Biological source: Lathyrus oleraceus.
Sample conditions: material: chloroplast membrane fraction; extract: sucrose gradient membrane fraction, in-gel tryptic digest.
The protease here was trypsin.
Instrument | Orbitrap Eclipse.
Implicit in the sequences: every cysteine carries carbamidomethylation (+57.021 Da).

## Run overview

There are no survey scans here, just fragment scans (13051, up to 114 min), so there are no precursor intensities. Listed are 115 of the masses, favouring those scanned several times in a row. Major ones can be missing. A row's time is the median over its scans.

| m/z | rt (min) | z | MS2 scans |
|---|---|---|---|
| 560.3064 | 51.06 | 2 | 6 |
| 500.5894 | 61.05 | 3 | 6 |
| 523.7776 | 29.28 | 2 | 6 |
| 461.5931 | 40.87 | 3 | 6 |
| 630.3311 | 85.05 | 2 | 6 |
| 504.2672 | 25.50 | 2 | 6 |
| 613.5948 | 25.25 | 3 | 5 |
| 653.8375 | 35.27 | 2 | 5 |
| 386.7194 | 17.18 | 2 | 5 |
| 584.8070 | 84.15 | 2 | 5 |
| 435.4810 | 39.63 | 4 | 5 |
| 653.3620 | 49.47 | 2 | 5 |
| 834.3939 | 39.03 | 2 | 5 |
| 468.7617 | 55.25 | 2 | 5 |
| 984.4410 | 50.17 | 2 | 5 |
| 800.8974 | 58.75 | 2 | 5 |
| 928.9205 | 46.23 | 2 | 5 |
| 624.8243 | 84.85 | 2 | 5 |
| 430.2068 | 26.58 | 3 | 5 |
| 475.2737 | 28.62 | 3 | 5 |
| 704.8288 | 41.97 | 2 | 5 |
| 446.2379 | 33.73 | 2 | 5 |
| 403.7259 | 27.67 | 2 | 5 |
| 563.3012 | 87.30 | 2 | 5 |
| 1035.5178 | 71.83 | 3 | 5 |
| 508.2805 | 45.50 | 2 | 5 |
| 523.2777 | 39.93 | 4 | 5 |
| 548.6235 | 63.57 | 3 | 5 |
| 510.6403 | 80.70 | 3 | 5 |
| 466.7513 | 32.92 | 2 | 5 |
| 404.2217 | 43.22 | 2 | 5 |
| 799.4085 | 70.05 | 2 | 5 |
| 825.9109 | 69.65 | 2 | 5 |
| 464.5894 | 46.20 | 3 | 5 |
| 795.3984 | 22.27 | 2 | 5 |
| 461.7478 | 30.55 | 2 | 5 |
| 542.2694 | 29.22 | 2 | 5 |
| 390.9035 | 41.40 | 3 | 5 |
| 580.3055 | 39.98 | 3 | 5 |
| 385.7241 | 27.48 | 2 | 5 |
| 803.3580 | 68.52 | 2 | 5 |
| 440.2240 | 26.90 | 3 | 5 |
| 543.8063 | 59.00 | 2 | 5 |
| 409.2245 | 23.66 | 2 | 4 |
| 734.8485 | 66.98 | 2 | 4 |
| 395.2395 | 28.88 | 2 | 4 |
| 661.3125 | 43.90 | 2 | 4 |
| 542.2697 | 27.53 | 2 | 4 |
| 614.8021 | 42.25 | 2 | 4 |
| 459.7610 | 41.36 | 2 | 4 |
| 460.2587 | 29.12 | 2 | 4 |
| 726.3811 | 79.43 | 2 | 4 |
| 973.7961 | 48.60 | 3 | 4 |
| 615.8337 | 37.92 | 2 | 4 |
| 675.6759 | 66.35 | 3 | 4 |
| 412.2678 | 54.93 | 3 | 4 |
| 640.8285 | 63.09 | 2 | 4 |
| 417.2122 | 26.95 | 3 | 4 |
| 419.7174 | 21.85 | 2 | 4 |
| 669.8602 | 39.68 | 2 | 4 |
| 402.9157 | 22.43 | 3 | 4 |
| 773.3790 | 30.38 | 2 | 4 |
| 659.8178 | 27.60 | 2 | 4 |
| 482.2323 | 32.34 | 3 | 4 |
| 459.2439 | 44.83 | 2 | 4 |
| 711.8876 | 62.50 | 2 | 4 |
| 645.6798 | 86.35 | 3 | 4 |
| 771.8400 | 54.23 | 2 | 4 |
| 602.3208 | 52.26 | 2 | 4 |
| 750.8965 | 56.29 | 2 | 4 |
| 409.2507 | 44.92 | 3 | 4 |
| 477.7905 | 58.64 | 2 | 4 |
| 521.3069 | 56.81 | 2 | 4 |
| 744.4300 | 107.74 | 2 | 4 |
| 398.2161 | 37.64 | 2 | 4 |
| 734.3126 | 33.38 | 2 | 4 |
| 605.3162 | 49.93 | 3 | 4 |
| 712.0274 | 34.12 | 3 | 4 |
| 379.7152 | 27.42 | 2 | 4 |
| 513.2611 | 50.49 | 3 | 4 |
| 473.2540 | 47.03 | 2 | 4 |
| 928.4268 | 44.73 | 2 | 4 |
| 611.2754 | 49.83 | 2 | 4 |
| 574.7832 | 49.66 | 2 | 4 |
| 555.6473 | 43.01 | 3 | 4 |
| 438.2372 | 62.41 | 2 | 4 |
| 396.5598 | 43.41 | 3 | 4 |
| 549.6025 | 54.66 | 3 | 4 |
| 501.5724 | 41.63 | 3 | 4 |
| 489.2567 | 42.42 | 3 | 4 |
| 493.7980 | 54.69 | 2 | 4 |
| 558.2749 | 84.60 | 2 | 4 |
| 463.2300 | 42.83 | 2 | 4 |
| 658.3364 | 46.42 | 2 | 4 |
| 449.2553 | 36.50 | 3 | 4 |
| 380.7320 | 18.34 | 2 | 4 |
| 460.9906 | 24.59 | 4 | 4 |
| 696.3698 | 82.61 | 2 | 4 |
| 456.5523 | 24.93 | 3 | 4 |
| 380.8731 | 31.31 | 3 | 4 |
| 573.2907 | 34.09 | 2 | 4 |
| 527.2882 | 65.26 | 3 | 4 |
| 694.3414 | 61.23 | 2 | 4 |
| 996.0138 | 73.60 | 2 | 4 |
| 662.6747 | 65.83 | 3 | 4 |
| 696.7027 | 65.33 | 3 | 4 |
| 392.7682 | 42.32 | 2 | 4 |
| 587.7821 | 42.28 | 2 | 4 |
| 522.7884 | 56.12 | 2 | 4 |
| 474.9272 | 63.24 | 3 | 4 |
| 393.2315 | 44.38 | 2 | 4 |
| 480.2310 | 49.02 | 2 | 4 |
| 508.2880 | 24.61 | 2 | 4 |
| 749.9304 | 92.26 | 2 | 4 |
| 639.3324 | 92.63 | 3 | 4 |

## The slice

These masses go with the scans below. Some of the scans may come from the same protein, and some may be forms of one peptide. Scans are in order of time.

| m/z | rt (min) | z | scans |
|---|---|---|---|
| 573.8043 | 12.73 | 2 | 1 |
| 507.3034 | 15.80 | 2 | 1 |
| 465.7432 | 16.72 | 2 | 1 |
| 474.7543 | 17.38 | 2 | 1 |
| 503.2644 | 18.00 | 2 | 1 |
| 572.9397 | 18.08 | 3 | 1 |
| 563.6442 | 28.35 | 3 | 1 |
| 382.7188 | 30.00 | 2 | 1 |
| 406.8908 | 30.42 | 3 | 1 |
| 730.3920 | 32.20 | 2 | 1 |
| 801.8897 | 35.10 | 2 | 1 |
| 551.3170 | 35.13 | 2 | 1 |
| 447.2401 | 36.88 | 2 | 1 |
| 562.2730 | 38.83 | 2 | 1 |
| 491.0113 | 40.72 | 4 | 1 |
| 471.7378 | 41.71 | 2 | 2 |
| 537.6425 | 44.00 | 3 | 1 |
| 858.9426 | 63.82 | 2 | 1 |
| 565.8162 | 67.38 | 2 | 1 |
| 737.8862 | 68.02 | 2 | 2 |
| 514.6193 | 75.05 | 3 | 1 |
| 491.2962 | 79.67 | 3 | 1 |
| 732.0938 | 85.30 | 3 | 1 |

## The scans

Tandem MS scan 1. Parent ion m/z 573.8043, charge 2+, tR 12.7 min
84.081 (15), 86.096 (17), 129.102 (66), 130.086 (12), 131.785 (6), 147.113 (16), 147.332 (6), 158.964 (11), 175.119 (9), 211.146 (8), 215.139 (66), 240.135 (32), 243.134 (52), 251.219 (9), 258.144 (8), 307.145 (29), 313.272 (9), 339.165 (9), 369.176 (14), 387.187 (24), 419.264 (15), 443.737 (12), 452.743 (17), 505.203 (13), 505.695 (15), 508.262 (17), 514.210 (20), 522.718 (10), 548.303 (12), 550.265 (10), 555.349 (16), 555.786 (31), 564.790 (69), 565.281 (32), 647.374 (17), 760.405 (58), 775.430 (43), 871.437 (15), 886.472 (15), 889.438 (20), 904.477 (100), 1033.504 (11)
Fragment ions:
y1+ +K 147.113
y4+ +SGK 419.264
y5+ +E 548.303
y6+ +V 647.374
y8+ +GA 775.430
y9+ +E 904.477
y9++ 452.743
y10+ +E 1033.504
b2+ +LE 243.134
y1-H2O+ 129.102
y1-NH3+ 130.086
y9-H2O+ 886.472
y9-H2O++ 443.737
y10-H2O++ 508.262
a2+ 215.139
parent-H2O++ 564.790
parent-NH3++ 565.281
int. AVES 387.187
K-NH3 immonium 84.081
L/I immonium 86.096
Ranking: {"LEEGAVESGKK": 0.99}
Protein: prolycopene isomerase (KIW84_062501, A0A9D4W8L5)

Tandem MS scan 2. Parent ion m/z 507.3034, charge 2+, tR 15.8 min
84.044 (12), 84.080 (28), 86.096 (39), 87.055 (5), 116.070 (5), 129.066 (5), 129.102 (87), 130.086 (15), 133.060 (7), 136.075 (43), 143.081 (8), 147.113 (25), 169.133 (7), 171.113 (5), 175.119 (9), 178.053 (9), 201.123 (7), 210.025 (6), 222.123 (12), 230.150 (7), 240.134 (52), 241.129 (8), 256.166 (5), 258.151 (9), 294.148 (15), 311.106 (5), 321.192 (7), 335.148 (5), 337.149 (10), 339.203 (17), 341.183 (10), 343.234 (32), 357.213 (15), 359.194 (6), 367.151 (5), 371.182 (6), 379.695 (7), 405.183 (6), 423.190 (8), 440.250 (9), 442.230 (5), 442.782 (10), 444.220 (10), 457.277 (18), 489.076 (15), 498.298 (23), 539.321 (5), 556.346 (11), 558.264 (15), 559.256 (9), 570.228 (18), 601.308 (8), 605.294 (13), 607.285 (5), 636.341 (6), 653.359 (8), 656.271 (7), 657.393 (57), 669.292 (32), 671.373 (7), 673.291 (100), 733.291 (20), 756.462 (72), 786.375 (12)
Fragment ions:
y1+ +K 147.113
y3+ +PV 343.234
y4+ +N 457.277
y5+ +V 556.346
y6+ +T 657.393
y7+ +V 756.462
y8++ +K 442.782
b3+ +EKV 357.213
b6+ +TVN 671.373
y1-H2O+ 129.102
y1-NH3+ 130.086
b2-H2O+ 240.134
b3-H2O+ 339.203
b4-H2O+ 440.250
b5-H2O+ 539.321
b6-H2O+ 653.359
a2+ 230.150
parent-H2O++ 498.298
E-H2O immonium 84.044
K-NH3 immonium 84.080
N immonium 87.055
Ranking: {"EKVTVNPVK": 0.99}
Protein: C-terminal processing peptidase (KIW84_063777, A0A9D4WAY5)

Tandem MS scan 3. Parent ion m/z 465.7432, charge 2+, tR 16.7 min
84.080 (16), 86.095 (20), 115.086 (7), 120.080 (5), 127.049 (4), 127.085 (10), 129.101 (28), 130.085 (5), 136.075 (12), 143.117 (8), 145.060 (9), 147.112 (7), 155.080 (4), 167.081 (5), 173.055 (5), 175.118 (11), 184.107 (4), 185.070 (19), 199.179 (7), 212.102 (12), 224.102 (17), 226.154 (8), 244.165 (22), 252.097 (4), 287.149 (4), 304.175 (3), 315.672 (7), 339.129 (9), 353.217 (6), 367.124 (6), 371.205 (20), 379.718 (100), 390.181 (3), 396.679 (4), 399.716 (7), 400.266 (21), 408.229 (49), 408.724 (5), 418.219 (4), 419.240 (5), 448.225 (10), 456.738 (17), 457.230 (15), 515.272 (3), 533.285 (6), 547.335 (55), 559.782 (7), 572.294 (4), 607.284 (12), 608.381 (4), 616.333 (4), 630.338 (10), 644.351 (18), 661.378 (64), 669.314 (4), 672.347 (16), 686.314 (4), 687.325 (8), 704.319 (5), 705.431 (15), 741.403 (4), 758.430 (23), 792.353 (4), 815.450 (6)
Fragment ions:
y1+ +K 147.112
y2+ +P 244.165
y3+ +R 400.266
y4+ +F 547.335
y5+ +N 661.378
y6+ +P 758.430
y6++ 379.718
y7+ +G 815.450
y7++ 408.229
b2+ +N[Deamidated]G 173.055
b6+ 687.325
y1-H2O+ 129.101
y1-NH3+ 130.085
y2-H2O+ 226.154
y5-NH3+ 644.351
y6-NH3+ 741.403
y6-NH3++ 371.205
y7-NH3++ 399.716
b3-H2O+ 252.097
b4-NH3+ 367.124
b6-H2O+ 669.314
a2+ 145.060
parent-H2O++ 456.738
parent-NH3++ 457.230
int. GP-CO 127.085
int. GP 155.080
int. PN-CO 184.107
int. PN 212.102
int. FR 304.175
int. NFR 418.219
int. PNFR 515.272
K-NH3 immonium 84.080
F immonium 120.080
Ranking: {"N[Deamidated]GPNFRPK": 0.99}
Protein: GST N-terminal domain-containing protein (KIW84_062223, A0A9D4W6H8)

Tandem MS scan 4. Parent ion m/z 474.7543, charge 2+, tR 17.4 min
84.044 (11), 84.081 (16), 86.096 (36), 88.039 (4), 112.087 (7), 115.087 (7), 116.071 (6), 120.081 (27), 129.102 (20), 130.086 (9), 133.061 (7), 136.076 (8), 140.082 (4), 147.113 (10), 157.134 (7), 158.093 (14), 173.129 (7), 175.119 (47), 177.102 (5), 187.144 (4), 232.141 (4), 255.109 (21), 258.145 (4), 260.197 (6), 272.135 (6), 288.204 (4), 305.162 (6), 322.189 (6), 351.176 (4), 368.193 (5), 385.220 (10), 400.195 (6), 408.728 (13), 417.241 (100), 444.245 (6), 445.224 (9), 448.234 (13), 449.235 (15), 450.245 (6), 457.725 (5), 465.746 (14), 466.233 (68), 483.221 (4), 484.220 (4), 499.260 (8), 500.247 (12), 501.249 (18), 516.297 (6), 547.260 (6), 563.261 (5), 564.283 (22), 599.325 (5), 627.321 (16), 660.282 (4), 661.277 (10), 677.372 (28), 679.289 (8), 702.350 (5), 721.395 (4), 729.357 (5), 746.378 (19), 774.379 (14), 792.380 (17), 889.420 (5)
Fragment ions:
y1+ +R 175.119
y2+ +F 322.189
y3+ +Q 450.245
y4+ +N 564.283
y5+ +L 677.372
y6++ +R 417.241
b2+ +DR 272.135
b3+ +L 385.220
b4+ +N 499.260
b5+ +Q 627.321
b6+ +F 774.379
y1-NH3+ 158.093
y2-NH3+ 305.162
y4-NH3+ 547.260
y6-NH3++ 408.728
b2-NH3+ 255.109
b3-NH3+ 368.193
a1+ 88.039
a5+ 599.325
parent-H2O++ 465.746
Q-NH3 immonium 84.044
L/I immonium 86.096
R-NH3 immonium 112.087
F immonium 120.081
Ranking: {"DRLNQFR": 0.99}
Protein: Bifunctional nuclease 1 (KIW84_050521, A0A9D5ACI1)

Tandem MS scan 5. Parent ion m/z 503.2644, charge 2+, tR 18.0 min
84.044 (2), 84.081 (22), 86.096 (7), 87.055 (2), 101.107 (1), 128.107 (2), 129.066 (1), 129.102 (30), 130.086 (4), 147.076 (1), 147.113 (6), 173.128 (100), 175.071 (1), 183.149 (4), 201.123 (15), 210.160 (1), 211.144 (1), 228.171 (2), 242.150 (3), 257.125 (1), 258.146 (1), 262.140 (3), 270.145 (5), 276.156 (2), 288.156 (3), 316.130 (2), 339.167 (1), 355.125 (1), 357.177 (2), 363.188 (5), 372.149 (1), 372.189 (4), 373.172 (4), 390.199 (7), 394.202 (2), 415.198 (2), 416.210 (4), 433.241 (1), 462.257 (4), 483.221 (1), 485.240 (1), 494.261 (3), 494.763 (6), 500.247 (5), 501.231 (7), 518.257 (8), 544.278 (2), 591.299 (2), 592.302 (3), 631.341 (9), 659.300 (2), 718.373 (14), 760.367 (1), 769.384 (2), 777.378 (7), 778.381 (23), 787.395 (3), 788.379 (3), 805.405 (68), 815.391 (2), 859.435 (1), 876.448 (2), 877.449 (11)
Fragment ions:
y1+ +K 147.113
y2+ +D 262.140
y3+ +Q 390.199
y4+ +Q 518.257
y5+ +L 631.341
y6+ +S 718.373
y7+ +S 805.405
b2+ +SL 201.123
b3+ +S 288.156
y1-H2O+ 129.102
y1-NH3+ 130.086
y3-H2O+ 372.189
y3-NH3+ 373.172
y4-H2O+ 500.247
y4-NH3+ 501.231
y7-H2O+ 787.395
y7-NH3+ 788.379
y7-H2O++ 394.202
b3-H2O+ 270.145
b4-H2O+ 357.177
a2+ 173.128
parent-H2O++ 494.261
int. SS-CO 147.076
int. SS 175.071
int. LQ 242.150
int. QQ 257.125
int. QQD 372.149
Q-NH3 immonium 84.044
K-NH3 immonium 84.081
L/I immonium 86.096
K immonium 101.107
Ranking: {"SLSSLQQDK": 0.99}
Protein: DUF1990 domain-containing protein (KIW84_043125, A0A9D5AU14)

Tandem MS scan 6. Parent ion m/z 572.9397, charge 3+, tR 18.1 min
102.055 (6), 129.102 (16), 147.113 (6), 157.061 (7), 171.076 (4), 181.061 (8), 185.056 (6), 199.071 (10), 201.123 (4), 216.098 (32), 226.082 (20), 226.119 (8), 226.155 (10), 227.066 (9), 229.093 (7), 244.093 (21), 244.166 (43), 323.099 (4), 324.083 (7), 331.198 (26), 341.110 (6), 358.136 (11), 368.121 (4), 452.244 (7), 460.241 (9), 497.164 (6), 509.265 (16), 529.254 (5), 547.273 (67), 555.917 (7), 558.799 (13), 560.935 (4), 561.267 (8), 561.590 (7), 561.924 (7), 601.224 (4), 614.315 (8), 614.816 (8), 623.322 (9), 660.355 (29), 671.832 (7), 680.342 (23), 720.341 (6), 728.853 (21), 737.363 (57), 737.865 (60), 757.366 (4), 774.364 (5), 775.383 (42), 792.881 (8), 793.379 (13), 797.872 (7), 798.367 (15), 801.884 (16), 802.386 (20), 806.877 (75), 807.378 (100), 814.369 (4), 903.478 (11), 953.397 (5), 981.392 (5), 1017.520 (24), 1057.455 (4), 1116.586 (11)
Fragment ions:
y1+ +K 147.113
y2+ +P 244.166
y3+ +S 331.198
y4+ +E 460.241
y5+ +S 547.273
y6+ +I 660.355
y7+ +D 775.383
y8+ +K 903.478
y8++ 452.244
y9+ +N 1017.520
y9++ 509.265
y10+ +V 1116.586
y10++ 558.799
y11++ +E 623.322
y12++ +N 680.342
y13++ +N 737.363
y14++ +E 801.884
b2+ +NE 244.093
b3+ +N 358.136
b5+ +NE 601.224
b9+ 1057.455
y1-H2O+ 129.102
y2-H2O+ 226.155
y11-H2O++ 614.315
y12-NH3++ 671.832
y13-NH3++ 728.853
y14-H2O++ 792.881
y14-NH3++ 793.379
b2-H2O+ 226.082
b2-NH3+ 227.066
b3-NH3+ 341.110
a2+ 216.098
int. IS 201.123
int. NN 229.093
E immonium 102.055
y11-H2O++ iso1 614.816
y13++ iso1 737.865
y14++ iso1 802.386
Ranking: {"NENNEVNKDISESPK": 0.99}
Protein: SLH domain-containing protein (KIW84_012805, A0A9D5BIE7)

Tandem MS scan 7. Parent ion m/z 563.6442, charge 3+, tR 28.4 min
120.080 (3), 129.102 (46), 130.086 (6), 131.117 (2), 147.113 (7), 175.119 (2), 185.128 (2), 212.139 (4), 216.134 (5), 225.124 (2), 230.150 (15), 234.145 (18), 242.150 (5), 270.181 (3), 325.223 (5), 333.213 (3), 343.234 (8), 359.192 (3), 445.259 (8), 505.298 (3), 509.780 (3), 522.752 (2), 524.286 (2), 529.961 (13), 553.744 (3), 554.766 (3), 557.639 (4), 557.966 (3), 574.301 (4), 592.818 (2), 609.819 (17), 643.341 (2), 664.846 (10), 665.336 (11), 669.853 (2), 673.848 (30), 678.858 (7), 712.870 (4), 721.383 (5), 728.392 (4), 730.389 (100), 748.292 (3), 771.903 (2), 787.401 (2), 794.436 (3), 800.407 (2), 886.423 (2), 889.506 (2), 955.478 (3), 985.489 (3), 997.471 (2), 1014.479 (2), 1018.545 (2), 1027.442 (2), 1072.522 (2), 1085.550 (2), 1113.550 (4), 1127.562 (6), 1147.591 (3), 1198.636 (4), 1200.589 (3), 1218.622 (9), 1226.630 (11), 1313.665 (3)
Fragment ions:
y1+ +K 147.113
y2+ +S 234.145
y3+ +V 333.213
y5+ +TA 505.298
y8+ +LRD 889.506
y8++ 445.259
y9+ +E 1018.545
y9++ 509.780
y10+ +E 1147.591
y10++ 574.301
y11+ +A 1218.622
y11++ 609.819
y12++ +Q 673.848
y13++ +L 730.389
y14++ +K 794.436
y14+++ 529.961
b2+ +TK 230.150
b3+ +L 343.234
b7+ 800.407
b10++ +LRD 592.818
b11++ +T 643.341
b12++ +A 678.858
b13++ +V 728.392
b14++ +S 771.903
y1-H2O+ 129.102
y1-NH3+ 130.086
y2-H2O+ 216.134
y12-H2O++ 664.846
y12-NH3++ 665.336
y13-H2O++ 721.383
b2-H2O+ 212.139
b3-H2O+ 325.223
b12-H2O++ 669.853
parent-H2O+++ 557.639
parent-NH3+++ 557.966
int. LQ 242.150
int. TAVS 359.192
Ranking: {"TKLQAEELRDTAVSK": 0.99}
Protein: SLH domain-containing protein (KIW84_012805, A0A9D5BIE7)

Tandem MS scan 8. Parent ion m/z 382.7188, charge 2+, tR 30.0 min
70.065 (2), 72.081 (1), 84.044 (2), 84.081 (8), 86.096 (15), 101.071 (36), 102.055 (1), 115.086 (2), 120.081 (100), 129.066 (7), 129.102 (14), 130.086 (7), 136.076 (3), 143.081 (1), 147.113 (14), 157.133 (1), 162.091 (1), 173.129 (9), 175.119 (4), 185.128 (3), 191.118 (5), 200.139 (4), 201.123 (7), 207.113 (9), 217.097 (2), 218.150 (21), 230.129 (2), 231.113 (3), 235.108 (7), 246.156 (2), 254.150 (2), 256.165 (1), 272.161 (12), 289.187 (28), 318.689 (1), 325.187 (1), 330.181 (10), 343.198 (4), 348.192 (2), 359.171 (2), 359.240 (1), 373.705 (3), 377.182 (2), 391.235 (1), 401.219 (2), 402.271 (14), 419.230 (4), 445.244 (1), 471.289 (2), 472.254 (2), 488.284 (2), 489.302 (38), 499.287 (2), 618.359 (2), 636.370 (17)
Fragment ions:
y1+ +K 147.113
y2+ +A 218.150
y3+ +A 289.187
y4+ +I 402.271
y5+ +S 489.302
y6+ +F 636.370
y6++ 318.689
b2+ +GA 129.066
y1-H2O+ 129.102
y1-NH3+ 130.086
y2-H2O+ 200.139
y2-NH3+ 201.123
y3-NH3+ 272.161
y5-H2O+ 471.289
y6-H2O+ 618.359
a2+ 101.071
int. AA-CO 115.086
int. AA 143.081
int. IA-CO 157.133
int. IA 185.128
int. FS-CO 207.113
int. FS-H2O 217.097
int. FS 235.108
int. IAA 256.165
int. FSI-H2O 330.181
int. SIAA 343.198
int. FSI 348.192
int. AFSI 419.230
K-NH3 immonium 84.081
L/I immonium 86.096
F immonium 120.081
Ranking: {"GAFSIAAK": 0.99}
Protein: 1-acyl-sn-glycerol-3-phosphate acyltransferase (KIW84_010589, A0A9D5BDU8)

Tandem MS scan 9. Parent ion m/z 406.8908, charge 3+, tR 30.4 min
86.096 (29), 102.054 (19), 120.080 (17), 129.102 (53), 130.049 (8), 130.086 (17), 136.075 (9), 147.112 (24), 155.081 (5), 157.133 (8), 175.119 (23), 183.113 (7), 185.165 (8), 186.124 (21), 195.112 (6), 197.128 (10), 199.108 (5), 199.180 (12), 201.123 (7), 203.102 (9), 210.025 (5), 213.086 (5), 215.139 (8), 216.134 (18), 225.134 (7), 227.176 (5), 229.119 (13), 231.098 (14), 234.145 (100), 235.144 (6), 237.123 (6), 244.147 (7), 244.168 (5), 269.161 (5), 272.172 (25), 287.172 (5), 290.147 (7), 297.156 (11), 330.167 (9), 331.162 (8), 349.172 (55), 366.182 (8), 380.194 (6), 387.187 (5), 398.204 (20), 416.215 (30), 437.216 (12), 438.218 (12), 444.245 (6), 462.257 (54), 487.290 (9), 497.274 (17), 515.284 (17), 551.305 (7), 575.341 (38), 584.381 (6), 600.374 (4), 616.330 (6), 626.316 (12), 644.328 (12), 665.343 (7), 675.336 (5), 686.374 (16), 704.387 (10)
Fragment ions:
y1+ +K 147.112
y2+ +S 234.145
y3+ +D 349.172
y4+ +L 462.257
y5+ +L 575.341
y6+ +E 704.387
b2+ +GK 186.124
b3+ +T 287.172
b4+ +E 416.215
b5+ +V 515.284
b6+ +E 644.328
y1-H2O+ 129.102
y1-NH3+ 130.086
y2-H2O+ 216.134
y3-H2O+ 331.162
y4-H2O+ 444.245
y6-H2O+ 686.374
b3-H2O+ 269.161
b4-H2O+ 398.204
b5-H2O+ 497.274
b6-H2O+ 626.316
a5+ 487.290
a6+ 616.330
int. LL-CO 199.180
int. EV-CO 201.123
int. TE-CO 203.102
int. TE-H2O 213.086
int. LL 227.176
int. EV 229.119
int. TE 231.098
int. TEV 330.167
L/I immonium 86.096
E immonium 102.054
Ranking: {"GKTEVELLDSK": 0.99}
Protein: DNA gyrase subunit A, chloroplastic/mitochondrial (KIW84_061240, A0A9D4W3W8)

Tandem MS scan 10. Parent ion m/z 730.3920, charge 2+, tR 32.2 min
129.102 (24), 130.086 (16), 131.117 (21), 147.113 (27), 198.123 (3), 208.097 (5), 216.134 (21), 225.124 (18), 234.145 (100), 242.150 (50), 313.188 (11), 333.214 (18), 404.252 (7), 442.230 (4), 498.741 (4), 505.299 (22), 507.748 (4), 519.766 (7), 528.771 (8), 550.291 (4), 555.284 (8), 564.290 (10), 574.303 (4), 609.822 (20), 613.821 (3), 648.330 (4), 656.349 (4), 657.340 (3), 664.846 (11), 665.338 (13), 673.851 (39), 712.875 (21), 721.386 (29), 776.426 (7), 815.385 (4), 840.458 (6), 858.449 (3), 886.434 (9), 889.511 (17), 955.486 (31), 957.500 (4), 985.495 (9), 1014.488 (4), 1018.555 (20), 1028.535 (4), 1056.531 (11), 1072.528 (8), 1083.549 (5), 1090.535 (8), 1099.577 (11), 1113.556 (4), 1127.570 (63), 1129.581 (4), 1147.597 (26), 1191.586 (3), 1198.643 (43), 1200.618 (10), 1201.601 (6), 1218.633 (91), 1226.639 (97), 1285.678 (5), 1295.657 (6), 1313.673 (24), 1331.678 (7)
Relative to scan 7, this peptide measures about 229.14 Da lighter. Recurring here: that scan's y5+, y8+, y9+, y10+, y10++, y11+, y11++ and y12++. Shifted by that mass, divided by the ion's charge: that scan's b11++ to 528.771 (b9++ here), b12++ to 564.290 (b10++ here), b13++ to 613.821 (b11++ here), b14++ to 657.340 (b12++ here).
Fragment ions:
y1+ +K 147.113
y2+ +S 234.145
y3+ +V 333.214
y4+ +A 404.252
y5+ +T 505.299
y7+ +RD 776.426
y8+ +L 889.511
y9+ +E 1018.555
y10+ +E 1147.597
y10++ 574.303
y11+ +A 1218.633
y11++ 609.822
y12++ +Q 673.851
b2+ +LQ 242.150
b3+ +A 313.188
b4+ +E 442.230
b7+ +ELR 840.458
b8+ +D 955.486
b9+ +T 1056.531
b9++ 528.771
b10+ +A 1127.570
b10++ 564.290
b11+ +V 1226.639
b11++ 613.821
b12+ +S 1313.673
b12++ 657.340
y1-H2O+ 129.102
y1-NH3+ 130.086
y2-H2O+ 216.134
y10-H2O+ 1129.581
y11-H2O+ 1200.618
y11-NH3+ 1201.601
y12-H2O++ 664.846
y12-NH3++ 665.338
b2-NH3+ 225.124
b9-H2O++ 519.766
b10-H2O++ 555.284
b12-H2O+ 1295.657
b12-H2O++ 648.330
a9+ 1028.535
a10+ 1099.577
a11+ 1198.643
a12+ 1285.678
parent-H2O++ 721.386
Ranking: {"LQAEELRDTAVSK": 0.99}
Protein: SLH domain-containing protein (KIW84_012805, A0A9D5BIE7)

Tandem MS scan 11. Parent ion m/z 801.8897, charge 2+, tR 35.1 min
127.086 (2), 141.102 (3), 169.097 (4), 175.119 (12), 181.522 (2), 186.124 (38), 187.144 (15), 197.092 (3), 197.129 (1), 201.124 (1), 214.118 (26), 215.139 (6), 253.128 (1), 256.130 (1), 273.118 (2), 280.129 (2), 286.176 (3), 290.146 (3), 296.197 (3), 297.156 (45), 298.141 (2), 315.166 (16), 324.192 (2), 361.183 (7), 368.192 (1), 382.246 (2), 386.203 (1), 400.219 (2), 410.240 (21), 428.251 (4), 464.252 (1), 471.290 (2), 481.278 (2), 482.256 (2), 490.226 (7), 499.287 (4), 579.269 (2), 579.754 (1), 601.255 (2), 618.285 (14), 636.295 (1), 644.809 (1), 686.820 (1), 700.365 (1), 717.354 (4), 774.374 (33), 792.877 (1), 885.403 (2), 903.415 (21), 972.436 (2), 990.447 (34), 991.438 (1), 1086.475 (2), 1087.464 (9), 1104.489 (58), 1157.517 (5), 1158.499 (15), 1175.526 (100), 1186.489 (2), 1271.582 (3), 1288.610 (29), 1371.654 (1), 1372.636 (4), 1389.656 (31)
Fragment ions:
y1+ +R 175.119
y2+ +D 290.146
y3+ +A 361.183
y4+ +E 490.226
y5+ +Q 618.285
y6+ +V 717.354
y7+ +G 774.374
y8+ +E 903.415
y9+ +S 990.447
y10+ +N 1104.489
y11+ +A 1175.526
y12+ +I 1288.610
y12++ 644.809
y13+ +T 1389.656
b2+ +NV 214.118
b3+ +T 315.166
b4+ +I 428.251
b5+ +A 499.287
b7+ +NS 700.365
y2-NH3+ 273.118
y5-NH3+ 601.255
y8-H2O+ 885.403
y9-H2O+ 972.436
y10-H2O+ 1086.475
y10-NH3+ 1087.464
y11-H2O+ 1157.517
y11-NH3+ 1158.499
y11-NH3++ 579.754
y12-NH3+ 1271.582
y12-NH3++ 636.295
y13-H2O+ 1371.654
y13-NH3+ 1372.636
y13-NH3++ 686.820
b2-NH3+ 197.092
b3-H2O+ 297.156
b3-NH3+ 298.141
b4-H2O+ 410.240
b5-H2O+ 481.278
b5-NH3+ 482.256
a2+ 186.124
a5+ 471.290
parent-H2O++ 792.877
int. TI-CO 187.144
int. TI-H2O 197.129
int. VT 201.124
int. TI 215.139
int. TIA 286.176
int. IANS 386.203
int. TIAN 400.219
Ranking: {"NVTIANSEGVQEADR": 0.99}
Protein: Glucose-1-phosphate adenylyltransferase (KIW84_040216, A0A9D5AJT3)

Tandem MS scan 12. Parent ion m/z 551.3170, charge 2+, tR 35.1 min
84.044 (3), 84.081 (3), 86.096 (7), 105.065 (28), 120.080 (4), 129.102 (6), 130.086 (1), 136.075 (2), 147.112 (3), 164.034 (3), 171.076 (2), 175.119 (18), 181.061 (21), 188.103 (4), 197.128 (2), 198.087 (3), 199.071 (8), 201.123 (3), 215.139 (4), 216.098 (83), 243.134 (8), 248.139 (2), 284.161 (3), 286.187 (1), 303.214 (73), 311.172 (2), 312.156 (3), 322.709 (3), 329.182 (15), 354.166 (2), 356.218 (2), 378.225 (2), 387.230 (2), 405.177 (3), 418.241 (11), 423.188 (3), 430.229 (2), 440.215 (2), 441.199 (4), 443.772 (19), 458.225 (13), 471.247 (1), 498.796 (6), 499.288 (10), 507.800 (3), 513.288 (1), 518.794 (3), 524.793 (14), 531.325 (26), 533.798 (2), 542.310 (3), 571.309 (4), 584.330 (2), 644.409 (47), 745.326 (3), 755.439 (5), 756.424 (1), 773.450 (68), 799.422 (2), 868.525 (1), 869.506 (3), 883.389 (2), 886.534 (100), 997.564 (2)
Fragment ions:
y1+ +R 175.119
y2+ +K 303.214
y3+ +D 418.241
y4+ +L 531.325
y5+ +I 644.409
y5++ 322.709
y6+ +E 773.450
y6++ 387.230
y7+ +L 886.534
y7++ 443.772
y8++ +Q 507.800
b2+ +SQ 216.098
b3+ +L 329.182
b4+ +E 458.225
b5+ +I 571.309
b7+ +LD 799.422
y2-NH3+ 286.187
y6-H2O+ 755.439
y6-NH3+ 756.424
y6-H2O++ 378.225
y7-H2O+ 868.525
y7-NH3+ 869.506
y8-NH3+ 997.564
y8-H2O++ 498.796
y8-NH3++ 499.288
b2-H2O+ 198.087
b2-NH3+ 199.071
b3-H2O+ 311.172
b3-NH3+ 312.156
b4-H2O+ 440.215
b4-NH3+ 441.199
a2+ 188.103
a4+ 430.229
parent-H2O++ 542.310
int. LE-CO 215.139
int. LE 243.134
int. LEI 356.218
int. EILD 471.247
E-H2O immonium 84.044
K-NH3 immonium 84.081
L/I immonium 86.096
Ranking: {"SQLEILDKR": 0.99}
Protein: Uncharacterized protein (KIW84_061605, A0A9D4W4R7)

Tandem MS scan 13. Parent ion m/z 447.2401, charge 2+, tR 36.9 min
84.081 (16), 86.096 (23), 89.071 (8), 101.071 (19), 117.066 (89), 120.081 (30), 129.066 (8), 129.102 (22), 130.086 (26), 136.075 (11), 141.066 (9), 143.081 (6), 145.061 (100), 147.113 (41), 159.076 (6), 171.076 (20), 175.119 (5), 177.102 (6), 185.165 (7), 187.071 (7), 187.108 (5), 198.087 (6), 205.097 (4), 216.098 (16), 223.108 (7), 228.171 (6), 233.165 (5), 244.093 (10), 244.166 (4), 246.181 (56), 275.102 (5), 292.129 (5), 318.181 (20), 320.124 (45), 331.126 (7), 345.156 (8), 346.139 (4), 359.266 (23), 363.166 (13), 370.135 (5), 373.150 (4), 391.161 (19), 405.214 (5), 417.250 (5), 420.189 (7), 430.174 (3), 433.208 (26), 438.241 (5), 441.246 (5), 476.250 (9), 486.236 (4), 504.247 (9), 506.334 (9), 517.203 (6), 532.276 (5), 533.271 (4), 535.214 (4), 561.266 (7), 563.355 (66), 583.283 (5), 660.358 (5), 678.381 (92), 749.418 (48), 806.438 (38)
Fragment ions:
y1+ +K 147.113
y2+ +V 246.181
y3+ +I 359.266
y4+ +F 506.334
y5+ +G 563.355
y6+ +D 678.381
y7+ +A 749.418
y8+ +G 806.438
b2+ +SG 145.061
b3+ +A 216.098
b4+ +D 331.126
b6+ +GF 535.214
y1-H2O+ 129.102
y1-NH3+ 130.086
y2-H2O+ 228.171
b3-H2O+ 198.087
b5-H2O+ 370.135
b6-H2O+ 517.203
a2+ 117.066
int. GA-CO 101.071
int. GA 129.066
int. AD-CO 159.076
int. GF-CO 177.102
int. AD 187.071
int. GF 205.097
int. GAD 244.093
int. GFI 318.181
int. DGF 320.124
int. ADGF 391.161
int. GFIV 417.250
int. DGFI 433.208
K-NH3 immonium 84.081
L/I immonium 86.096
F immonium 120.081
Ranking: {"SGADGFIVK": 0.99}
Protein: Bifunctional nuclease 1 (KIW84_050521, A0A9D5ACI1)

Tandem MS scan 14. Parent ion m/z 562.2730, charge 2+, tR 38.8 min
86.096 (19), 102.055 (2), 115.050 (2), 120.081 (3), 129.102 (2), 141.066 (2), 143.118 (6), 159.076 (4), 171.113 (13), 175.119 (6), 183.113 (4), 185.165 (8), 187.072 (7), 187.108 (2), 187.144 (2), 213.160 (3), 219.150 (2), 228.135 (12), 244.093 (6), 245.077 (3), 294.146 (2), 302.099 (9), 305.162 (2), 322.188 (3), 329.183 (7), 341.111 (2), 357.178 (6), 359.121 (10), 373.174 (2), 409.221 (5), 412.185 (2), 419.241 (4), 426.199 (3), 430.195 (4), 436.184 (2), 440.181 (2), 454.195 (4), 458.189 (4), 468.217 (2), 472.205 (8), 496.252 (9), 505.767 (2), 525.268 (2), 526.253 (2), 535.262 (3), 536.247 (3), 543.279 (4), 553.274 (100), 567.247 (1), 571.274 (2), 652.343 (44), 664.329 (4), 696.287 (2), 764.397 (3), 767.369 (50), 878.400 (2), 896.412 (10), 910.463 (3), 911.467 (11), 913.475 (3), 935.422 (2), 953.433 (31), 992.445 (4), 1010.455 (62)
Fragment ions:
y1+ +R 175.119
y2+ +F 322.188
y3+ +S 409.221
y4+ +S 496.252
y5+ +G 553.274
y6+ +V 652.343
y7+ +D 767.369
y8+ +E 896.412
y9+ +G 953.433
y10+ +G 1010.455
b2+ +LG 171.113
b3+ +G 228.135
b4+ +E 357.178
b5+ +D 472.205
b6+ +V 571.274
y2-NH3+ 305.162
y5-H2O+ 535.262
y5-NH3+ 536.247
y8-H2O+ 878.400
y9-H2O+ 935.422
y9-H2O++ 468.217
y10-H2O+ 992.445
b5-H2O+ 454.195
a2+ 143.118
a4+ 329.183
a6+ 543.279
int. GG 115.050
int. GE-CO 159.076
int. GE 187.072
int. GGE 244.093
int. ED 245.077
int. GED 302.099
int. GGED 359.121
L/I immonium 86.096
E immonium 102.055
F immonium 120.081
Ranking: {"LGGEDVGSSFR": 0.99}
Protein: Protein LOW PSII ACCUMULATION 1 (KIW84_030999, A0A9D5B016)

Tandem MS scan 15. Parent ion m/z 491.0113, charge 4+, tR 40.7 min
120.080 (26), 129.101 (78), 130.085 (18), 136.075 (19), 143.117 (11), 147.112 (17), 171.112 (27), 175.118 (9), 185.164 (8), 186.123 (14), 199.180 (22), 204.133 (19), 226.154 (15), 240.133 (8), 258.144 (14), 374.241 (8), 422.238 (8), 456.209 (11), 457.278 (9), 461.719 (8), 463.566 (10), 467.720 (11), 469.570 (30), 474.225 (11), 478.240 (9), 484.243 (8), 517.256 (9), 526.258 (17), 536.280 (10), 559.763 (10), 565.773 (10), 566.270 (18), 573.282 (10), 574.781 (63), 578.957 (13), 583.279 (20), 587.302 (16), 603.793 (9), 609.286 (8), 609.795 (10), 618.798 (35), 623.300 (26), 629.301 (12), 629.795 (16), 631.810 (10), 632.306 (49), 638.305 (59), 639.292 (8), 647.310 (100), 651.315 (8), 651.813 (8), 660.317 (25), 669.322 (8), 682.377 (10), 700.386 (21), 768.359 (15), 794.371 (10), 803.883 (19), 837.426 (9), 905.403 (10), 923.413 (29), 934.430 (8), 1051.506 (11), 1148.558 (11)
Fragment ions:
y1+ +K 147.112
y3+ +FQ 422.238
y4+ +N 536.280
y6+ +EE 794.371
y7+ +E 923.413
y8+ +K 1051.506
y8++ 526.258
y9+ +P 1148.558
y9++ 574.781
y13++ 803.883
y14+++ +K 578.957
b6+ 700.386
y1-H2O+ 129.101
y1-NH3+ 130.085
y2-NH3+ 258.144
y5-H2O+ 647.310
y7-H2O+ 905.403
y8-H2O++ 517.256
y9-H2O++ 565.773
y9-NH3++ 566.270
b6-H2O+ 682.377
a2+ 199.180
int. PKEE 484.243
F immonium 120.080
Ranking: {"LIKEESLPKEEENFQK": 0.99}
Protein: prolycopene isomerase (KIW84_062501, A0A9D4W8L5)

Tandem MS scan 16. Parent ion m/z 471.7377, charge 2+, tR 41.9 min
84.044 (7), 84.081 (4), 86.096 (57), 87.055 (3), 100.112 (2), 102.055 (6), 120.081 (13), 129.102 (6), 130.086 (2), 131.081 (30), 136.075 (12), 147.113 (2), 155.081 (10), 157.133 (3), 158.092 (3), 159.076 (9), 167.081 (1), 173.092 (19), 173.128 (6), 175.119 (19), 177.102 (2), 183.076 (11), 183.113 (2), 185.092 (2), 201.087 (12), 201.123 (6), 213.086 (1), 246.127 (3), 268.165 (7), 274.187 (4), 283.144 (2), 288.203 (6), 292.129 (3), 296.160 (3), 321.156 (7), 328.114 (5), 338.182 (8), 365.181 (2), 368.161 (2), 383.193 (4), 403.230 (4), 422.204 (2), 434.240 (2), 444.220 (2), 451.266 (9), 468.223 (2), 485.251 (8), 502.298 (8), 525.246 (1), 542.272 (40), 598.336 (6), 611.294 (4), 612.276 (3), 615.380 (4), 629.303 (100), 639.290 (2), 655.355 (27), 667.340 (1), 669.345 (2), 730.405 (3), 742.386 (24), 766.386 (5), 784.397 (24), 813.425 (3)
Fragment ions:
y1+ +R 175.119
y2+ +I 288.203
y3+ +Y 451.266
y4+ +F 598.336
y5+ +G 655.355
y6+ +E 784.397
b2+ +SA 159.076
y1-NH3+ 158.092
y3-NH3+ 434.240
y6-H2O+ 766.386
a2+ 131.081
int. GFY 368.161
E-H2O immonium 84.044
L/I immonium 86.096
E immonium 102.055
F immonium 120.081
Y immonium 136.075
Ranking: {"SAEGFYIR": 0.98}
Protein: Glucose-1-phosphate adenylyltransferase (KIW84_040216, A0A9D5AJT3)
Likely co-fragmented peptide: EAISGFYR (2+, m/z 471.74): b2+ 201.087, y2+ 338.182, y3+ 485.251, y4+ 542.272, y5+ 629.303, y6+ 742.386, y7+ 813.425

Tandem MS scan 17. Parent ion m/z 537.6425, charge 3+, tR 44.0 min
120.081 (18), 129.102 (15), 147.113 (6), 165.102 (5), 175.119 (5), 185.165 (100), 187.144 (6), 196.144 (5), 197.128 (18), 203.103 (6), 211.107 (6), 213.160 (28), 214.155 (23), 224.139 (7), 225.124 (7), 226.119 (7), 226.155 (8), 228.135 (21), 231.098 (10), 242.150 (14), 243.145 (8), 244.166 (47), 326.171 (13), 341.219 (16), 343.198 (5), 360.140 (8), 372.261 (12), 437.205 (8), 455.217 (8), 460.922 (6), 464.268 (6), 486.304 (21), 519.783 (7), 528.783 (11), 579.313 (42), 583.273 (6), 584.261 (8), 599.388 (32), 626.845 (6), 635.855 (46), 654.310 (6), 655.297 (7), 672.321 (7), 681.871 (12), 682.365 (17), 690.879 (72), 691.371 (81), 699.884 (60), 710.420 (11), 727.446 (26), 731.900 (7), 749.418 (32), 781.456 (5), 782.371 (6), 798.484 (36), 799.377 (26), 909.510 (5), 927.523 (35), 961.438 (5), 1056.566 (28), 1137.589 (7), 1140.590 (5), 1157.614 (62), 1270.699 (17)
Fragment ions:
y1+ +K 147.113
y2+ +P 244.166
y3+ +K 372.261
y4+ +N 486.304
y5+ +L 599.388
y6+ +Q 727.446
y7+ +A 798.484
y8+ +E 927.523
y8++ 464.268
y9+ +E 1056.566
y9++ 528.783
y10+ +T 1157.614
y10++ 579.313
y11+ +L 1270.699
y11++ 635.855
y12++ +Q 699.884
y13++ +V 749.418
b2+ +IV 213.160
b3+ +Q 341.219
y1-H2O+ 129.102
y2-H2O+ 226.155
y6-NH3+ 710.420
y7-NH3+ 781.456
y8-H2O+ 909.510
y9-H2O++ 519.783
y10-NH3+ 1140.590
y11-H2O++ 626.845
y12-H2O++ 690.879
y12-NH3++ 691.371
a2+ 185.165
int. TE-CO 203.103
int. QL-CO 214.155
int. VQ 228.135
int. TE 231.098
int. QL 242.150
int. NK 243.145
int. QLT 343.198
int. TEE 360.140
Ranking: {"IVQLTEEAQLNKPK": 0.99}
Protein: Cadmium/zinc-transporting ATPase hma1 (KIW84_042571, A0A9D4XBI5)

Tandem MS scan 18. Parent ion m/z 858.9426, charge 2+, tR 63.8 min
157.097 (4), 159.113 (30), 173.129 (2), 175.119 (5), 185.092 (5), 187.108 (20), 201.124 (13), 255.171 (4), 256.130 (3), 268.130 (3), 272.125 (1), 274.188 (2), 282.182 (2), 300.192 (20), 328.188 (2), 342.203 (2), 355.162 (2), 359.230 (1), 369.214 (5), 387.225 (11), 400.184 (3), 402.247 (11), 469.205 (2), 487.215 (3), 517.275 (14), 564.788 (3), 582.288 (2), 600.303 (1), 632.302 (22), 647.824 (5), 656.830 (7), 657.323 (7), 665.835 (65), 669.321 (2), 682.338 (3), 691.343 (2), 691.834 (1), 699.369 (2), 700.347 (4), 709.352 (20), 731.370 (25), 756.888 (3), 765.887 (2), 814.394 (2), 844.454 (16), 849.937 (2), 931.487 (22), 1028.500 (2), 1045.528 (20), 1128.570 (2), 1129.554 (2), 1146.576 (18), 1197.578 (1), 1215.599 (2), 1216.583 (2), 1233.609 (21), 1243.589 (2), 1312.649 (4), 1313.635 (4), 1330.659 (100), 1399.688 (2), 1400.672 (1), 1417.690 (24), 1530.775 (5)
Fragment ions:
y1+ +R 175.119
y2+ +V 274.188
y3+ +Q 402.247
y4+ +D 517.275
y5+ +D 632.302
y6+ +V 731.370
y7+ +L 844.454
y8+ +S 931.487
y9+ +N 1045.528
y10+ +T 1146.576
y11+ +S 1233.609
y12+ +P 1330.659
y12++ 665.835
y13+ +S 1417.690
y13++ 709.352
y14+ +L 1530.775
y14++ 765.887
b2+ +SV 187.108
b3+ +L 300.192
b4+ +S 387.225
y9-NH3+ 1028.500
y10-H2O+ 1128.570
y10-NH3+ 1129.554
y10-H2O++ 564.788
y11-H2O+ 1215.599
y11-NH3+ 1216.583
y12-H2O+ 1312.649
y12-NH3+ 1313.635
y12-H2O++ 656.830
y12-NH3++ 657.323
y13-H2O+ 1399.688
y13-NH3+ 1400.672
y13-H2O++ 700.347
y14-H2O++ 756.888
b3-H2O+ 282.182
b4-H2O+ 369.214
a2+ 159.113
a4+ 359.230
parent-H2O++ 849.937
int. SP-CO 157.097
int. LS-CO 173.129
int. SP 185.092
int. LS 201.124
int. SPS 272.125
int. LVD 328.188
int. PSTN 400.184
int. PSTNS 487.215
int. PSTNSL 600.303
Ranking: {"SVLSPSTNSLVDDQVR": 0.99}
Protein: SLH domain-containing protein (KIW84_012805, A0A9D5BIE7)

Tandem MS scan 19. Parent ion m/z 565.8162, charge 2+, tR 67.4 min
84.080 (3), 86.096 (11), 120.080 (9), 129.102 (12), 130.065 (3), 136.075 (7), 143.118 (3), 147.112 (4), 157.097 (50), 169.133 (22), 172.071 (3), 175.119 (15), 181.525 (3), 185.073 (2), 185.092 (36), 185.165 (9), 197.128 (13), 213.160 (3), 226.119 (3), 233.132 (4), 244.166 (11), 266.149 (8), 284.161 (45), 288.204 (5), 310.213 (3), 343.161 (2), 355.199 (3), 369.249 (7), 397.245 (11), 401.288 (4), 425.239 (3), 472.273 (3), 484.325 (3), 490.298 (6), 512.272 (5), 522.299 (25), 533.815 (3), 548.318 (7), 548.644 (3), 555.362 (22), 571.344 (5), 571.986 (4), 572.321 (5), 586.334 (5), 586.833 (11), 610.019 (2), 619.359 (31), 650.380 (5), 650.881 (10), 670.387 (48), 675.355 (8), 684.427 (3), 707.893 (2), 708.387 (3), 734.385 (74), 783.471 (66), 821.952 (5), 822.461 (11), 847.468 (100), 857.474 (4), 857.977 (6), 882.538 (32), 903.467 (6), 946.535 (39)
Fragment ions:
y1+ +R 175.119
y2+ +L 288.204
y3+ +L 401.288
y4+ +M[Oxidation] 548.318
y5+ +A 619.359
y6+ +D 734.385
y7+ +L 847.468
y8+ +V 946.535
y9++ +P 522.299
b2+ +SP 185.092
b3+ +V 284.161
b4+ +L 397.245
b5+ +D 512.272
y4-CH4SO+ 484.325
y5-CH4SO+ 555.362
y6-CH4SO+ 670.387
y7-CH4SO+ 783.471
y8-CH4SO+ 882.538
y9-CH4SO++ 490.298
b3-H2O+ 266.149
a2+ 157.097
a4+ 369.249
parent-CH4SO++ 533.815
int. PV-CO 169.133
int. VL-CO 185.165
int. PV 197.128
int. VL 213.160
int. PVL 310.213
int. PVLD 425.239
L/I immonium 86.096
Ranking: {"SPVLDAM[Oxidation]LLR": 0.99}
Protein: prolycopene isomerase (KIW84_062501, A0A9D4W8L5)

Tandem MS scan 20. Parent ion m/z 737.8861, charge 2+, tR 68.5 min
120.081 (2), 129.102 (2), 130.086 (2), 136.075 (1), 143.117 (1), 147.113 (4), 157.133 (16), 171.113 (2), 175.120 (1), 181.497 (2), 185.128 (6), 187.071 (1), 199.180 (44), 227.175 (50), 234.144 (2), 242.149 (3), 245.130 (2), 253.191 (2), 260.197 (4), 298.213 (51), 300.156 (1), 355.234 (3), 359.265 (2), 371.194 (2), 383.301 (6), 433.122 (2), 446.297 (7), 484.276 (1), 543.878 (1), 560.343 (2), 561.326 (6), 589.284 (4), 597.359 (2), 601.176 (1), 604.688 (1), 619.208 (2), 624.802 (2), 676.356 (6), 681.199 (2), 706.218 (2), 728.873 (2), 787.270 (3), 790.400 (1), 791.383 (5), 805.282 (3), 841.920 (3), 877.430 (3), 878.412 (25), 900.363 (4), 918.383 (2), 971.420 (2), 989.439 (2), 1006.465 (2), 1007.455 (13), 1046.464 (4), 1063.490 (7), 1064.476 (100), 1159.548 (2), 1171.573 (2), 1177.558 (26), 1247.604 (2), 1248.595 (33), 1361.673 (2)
Fragment ions: none
Ranking: unidentified
Some peaks fit a peptide that may have been co-isolated: ILAIGESDDNSVIK (2+, m/z 737.39): y1+ 147.113, b2+ 227.175, y2+ 260.197, b3+ 298.213, y3+ 359.265, y4+ 446.297, y5+ 560.343, b6+ 597.359, y8+ 877.430, y9+ 1006.465, y10+ 1063.490, y12+ 1247.604

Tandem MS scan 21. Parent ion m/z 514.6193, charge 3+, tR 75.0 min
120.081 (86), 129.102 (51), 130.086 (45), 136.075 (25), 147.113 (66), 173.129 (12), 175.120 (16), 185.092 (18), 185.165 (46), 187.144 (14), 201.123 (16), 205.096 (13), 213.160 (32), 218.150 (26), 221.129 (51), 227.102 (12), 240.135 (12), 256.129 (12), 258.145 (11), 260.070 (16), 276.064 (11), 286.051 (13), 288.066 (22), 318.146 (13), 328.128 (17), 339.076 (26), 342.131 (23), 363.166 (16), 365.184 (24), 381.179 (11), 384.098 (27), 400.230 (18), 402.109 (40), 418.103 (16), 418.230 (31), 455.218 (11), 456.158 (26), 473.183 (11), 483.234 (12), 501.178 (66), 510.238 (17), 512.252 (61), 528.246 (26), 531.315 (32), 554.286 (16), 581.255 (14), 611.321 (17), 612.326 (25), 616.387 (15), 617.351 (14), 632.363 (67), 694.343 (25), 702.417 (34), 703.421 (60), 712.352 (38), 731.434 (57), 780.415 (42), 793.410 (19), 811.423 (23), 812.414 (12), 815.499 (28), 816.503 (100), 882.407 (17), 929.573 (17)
Fragment ions:
y1+ +K 147.113
y2+ +A 218.150
y4+ +AE 418.230
y5+ +L 531.315
y6+ +T 632.363
y7+ +V 731.434
b2+ +EK 258.145
b6+ 712.352
b7+ +V 811.423
y1-H2O+ 129.102
y1-NH3+ 130.086
y2-NH3+ 201.123
b2-H2O+ 240.135
b5-H2O+ 581.255
b6-H2O+ 694.343
b7-H2O+ 793.410
int. PED 342.131
int. PEDLV 554.286
Ranking: {"EKPEDLVVTLAEAK": 0.99}
Protein: Maf-like protein DDB_G0281937 (KIW84_042842, A0A9D4XDR6)

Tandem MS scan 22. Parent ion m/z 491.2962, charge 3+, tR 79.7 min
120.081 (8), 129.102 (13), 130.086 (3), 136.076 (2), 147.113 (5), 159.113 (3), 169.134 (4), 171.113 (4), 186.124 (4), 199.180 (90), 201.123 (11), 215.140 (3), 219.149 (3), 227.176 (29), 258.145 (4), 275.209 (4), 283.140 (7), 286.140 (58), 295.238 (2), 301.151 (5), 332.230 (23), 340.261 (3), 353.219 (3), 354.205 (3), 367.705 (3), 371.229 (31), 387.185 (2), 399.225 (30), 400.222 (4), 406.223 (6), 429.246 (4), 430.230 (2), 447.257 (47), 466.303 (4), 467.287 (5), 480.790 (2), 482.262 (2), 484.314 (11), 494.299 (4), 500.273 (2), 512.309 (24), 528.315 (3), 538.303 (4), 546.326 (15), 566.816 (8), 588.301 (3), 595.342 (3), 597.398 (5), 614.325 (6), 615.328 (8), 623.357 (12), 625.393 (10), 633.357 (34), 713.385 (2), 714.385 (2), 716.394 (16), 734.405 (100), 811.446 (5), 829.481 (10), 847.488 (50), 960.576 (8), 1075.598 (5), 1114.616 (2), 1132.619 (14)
Fragment ions: none
Ranking: unknown

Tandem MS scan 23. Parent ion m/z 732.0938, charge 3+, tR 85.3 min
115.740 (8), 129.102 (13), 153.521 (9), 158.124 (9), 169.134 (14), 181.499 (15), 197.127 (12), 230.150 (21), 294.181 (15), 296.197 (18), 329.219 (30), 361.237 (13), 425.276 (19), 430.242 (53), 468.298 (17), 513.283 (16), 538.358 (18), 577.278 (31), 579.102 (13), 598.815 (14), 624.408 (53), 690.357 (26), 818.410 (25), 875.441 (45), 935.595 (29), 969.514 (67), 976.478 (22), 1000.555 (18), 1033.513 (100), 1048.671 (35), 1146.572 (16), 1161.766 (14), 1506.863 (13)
Fragment ions:
y4+ 430.242
y5+ +M[Oxidation] 577.278
y6+ +I 690.357
y7+ +Q 818.410
y8+ +G 875.441
y9+ +T 976.478
y10+ +G 1033.513
y11+ +I 1146.572
b2+ +TK 230.150
b3+ +V 329.219
b6+ +PVV 624.408
b7++ +P 361.237
b9+ +IT 935.595
b9++ 468.298
b10+ +L 1048.671
b11+ +I 1161.766
y10-CH4SO+ 969.514
y15-CH4SO+ 1506.863
int. VP-CO 169.134
int. VP 197.127
int. VPV 296.197
int. PITL 425.276
int. PITLI 538.358
Ranking: {"TKVPVVPITLIGTGQIM[Oxidation]PTGR": 0.99}
Protein: 1-acyl-sn-glycerol-3-phosphate acyltransferase (KIW84_010589, A0A9D5BDU8)

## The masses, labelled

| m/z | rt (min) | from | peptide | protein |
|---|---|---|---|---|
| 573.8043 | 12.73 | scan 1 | LEEGAVESGKK | prolycopene isomerase (A0A9D4W8L5) |
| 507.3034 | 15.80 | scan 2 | EKVTVNPVK | C-terminal processing peptidase (A0A9D4WAY5) |
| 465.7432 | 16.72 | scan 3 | N[Deamidated]GPNFRPK | GST N-terminal domain-containing protein (A0A9D4W6H8) |
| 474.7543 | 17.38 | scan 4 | DRLNQFR | Bifunctional nuclease 1 (A0A9D5ACI1) |
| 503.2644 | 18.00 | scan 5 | SLSSLQQDK | DUF1990 domain-containing protein (A0A9D5AU14) |
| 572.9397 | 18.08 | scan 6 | NENNEVNKDISESPK | SLH domain-containing protein (A0A9D5BIE7) |
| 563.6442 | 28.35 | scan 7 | TKLQAEELRDTAVSK | SLH domain-containing protein (A0A9D5BIE7) |
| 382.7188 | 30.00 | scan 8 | GAFSIAAK | 1-acyl-sn-glycerol-3-phosphate acyltransferase (A0A9D5BDU8) |
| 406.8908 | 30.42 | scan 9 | GKTEVELLDSK | DNA gyrase subunit A, chloroplastic/mitochondrial (A0A9D4W3W8) |
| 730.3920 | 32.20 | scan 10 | LQAEELRDTAVSK | SLH domain-containing protein (A0A9D5BIE7) |
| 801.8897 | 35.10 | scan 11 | NVTIANSEGVQEADR | Glucose-1-phosphate adenylyltransferase (A0A9D5AJT3) |
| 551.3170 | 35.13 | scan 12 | SQLEILDKR | Uncharacterized protein (A0A9D4W4R7) |
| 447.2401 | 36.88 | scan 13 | SGADGFIVK | Bifunctional nuclease 1 (A0A9D5ACI1) |
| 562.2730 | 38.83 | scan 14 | LGGEDVGSSFR | Protein LOW PSII ACCUMULATION 1 (A0A9D5B016) |
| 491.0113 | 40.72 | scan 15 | LIKEESLPKEEENFQK | prolycopene isomerase (A0A9D4W8L5) |
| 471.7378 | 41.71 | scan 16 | SAEGFYIR | Glucose-1-phosphate adenylyltransferase (A0A9D5AJT3) |
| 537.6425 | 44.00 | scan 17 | IVQLTEEAQLNKPK | Cadmium/zinc-transporting ATPase hma1 (A0A9D4XBI5) |
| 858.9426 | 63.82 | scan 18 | SVLSPSTNSLVDDQVR | SLH domain-containing protein (A0A9D5BIE7) |
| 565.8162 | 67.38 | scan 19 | SPVLDAM[Oxidation]LLR | prolycopene isomerase (A0A9D4W8L5) |
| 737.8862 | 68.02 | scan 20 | not assigned | - |
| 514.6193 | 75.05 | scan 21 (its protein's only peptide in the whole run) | EKPEDLVVTLAEAK | Maf-like protein DDB_G0281937 (A0A9D4XDR6) (rests on one peptide) |
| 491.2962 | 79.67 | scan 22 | not assigned | - |
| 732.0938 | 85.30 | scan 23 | TKVPVVPITLIGTGQIM[Oxidation]PTGR | 1-acyl-sn-glycerol-3-phosphate acyltransferase (A0A9D5BDU8) |

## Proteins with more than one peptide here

- Scans 1, 15 and 19: 3 peptides of prolycopene isomerase (KIW84_062501, A0A9D4W8L5). These scans cover residues 93-103, 400-415 and 609-618 of its 627 residues.
- Scans 4 and 13: 2 peptides of Bifunctional nuclease 1 (KIW84_050521, A0A9D5ACI1). These scans cover residues 98-106 and 308-314 of its 326 residues.
- Scans 6, 7, 10 and 18: 4 peptides of SLH domain-containing protein (KIW84_012805, A0A9D5BIE7). These scans cover residues 397-427 and 922-936 of its 983 residues.
- Scans 8 and 23: 2 peptides of 1-acyl-sn-glycerol-3-phosphate acyltransferase (KIW84_010589, A0A9D5BDU8). These scans cover residues 249-277 of its 317 residues.
- Scans 11 and 16: 2 peptides of Glucose-1-phosphate adenylyltransferase (KIW84_040216, A0A9D5AJT3). These scans cover residues 481-503 of its 521 residues.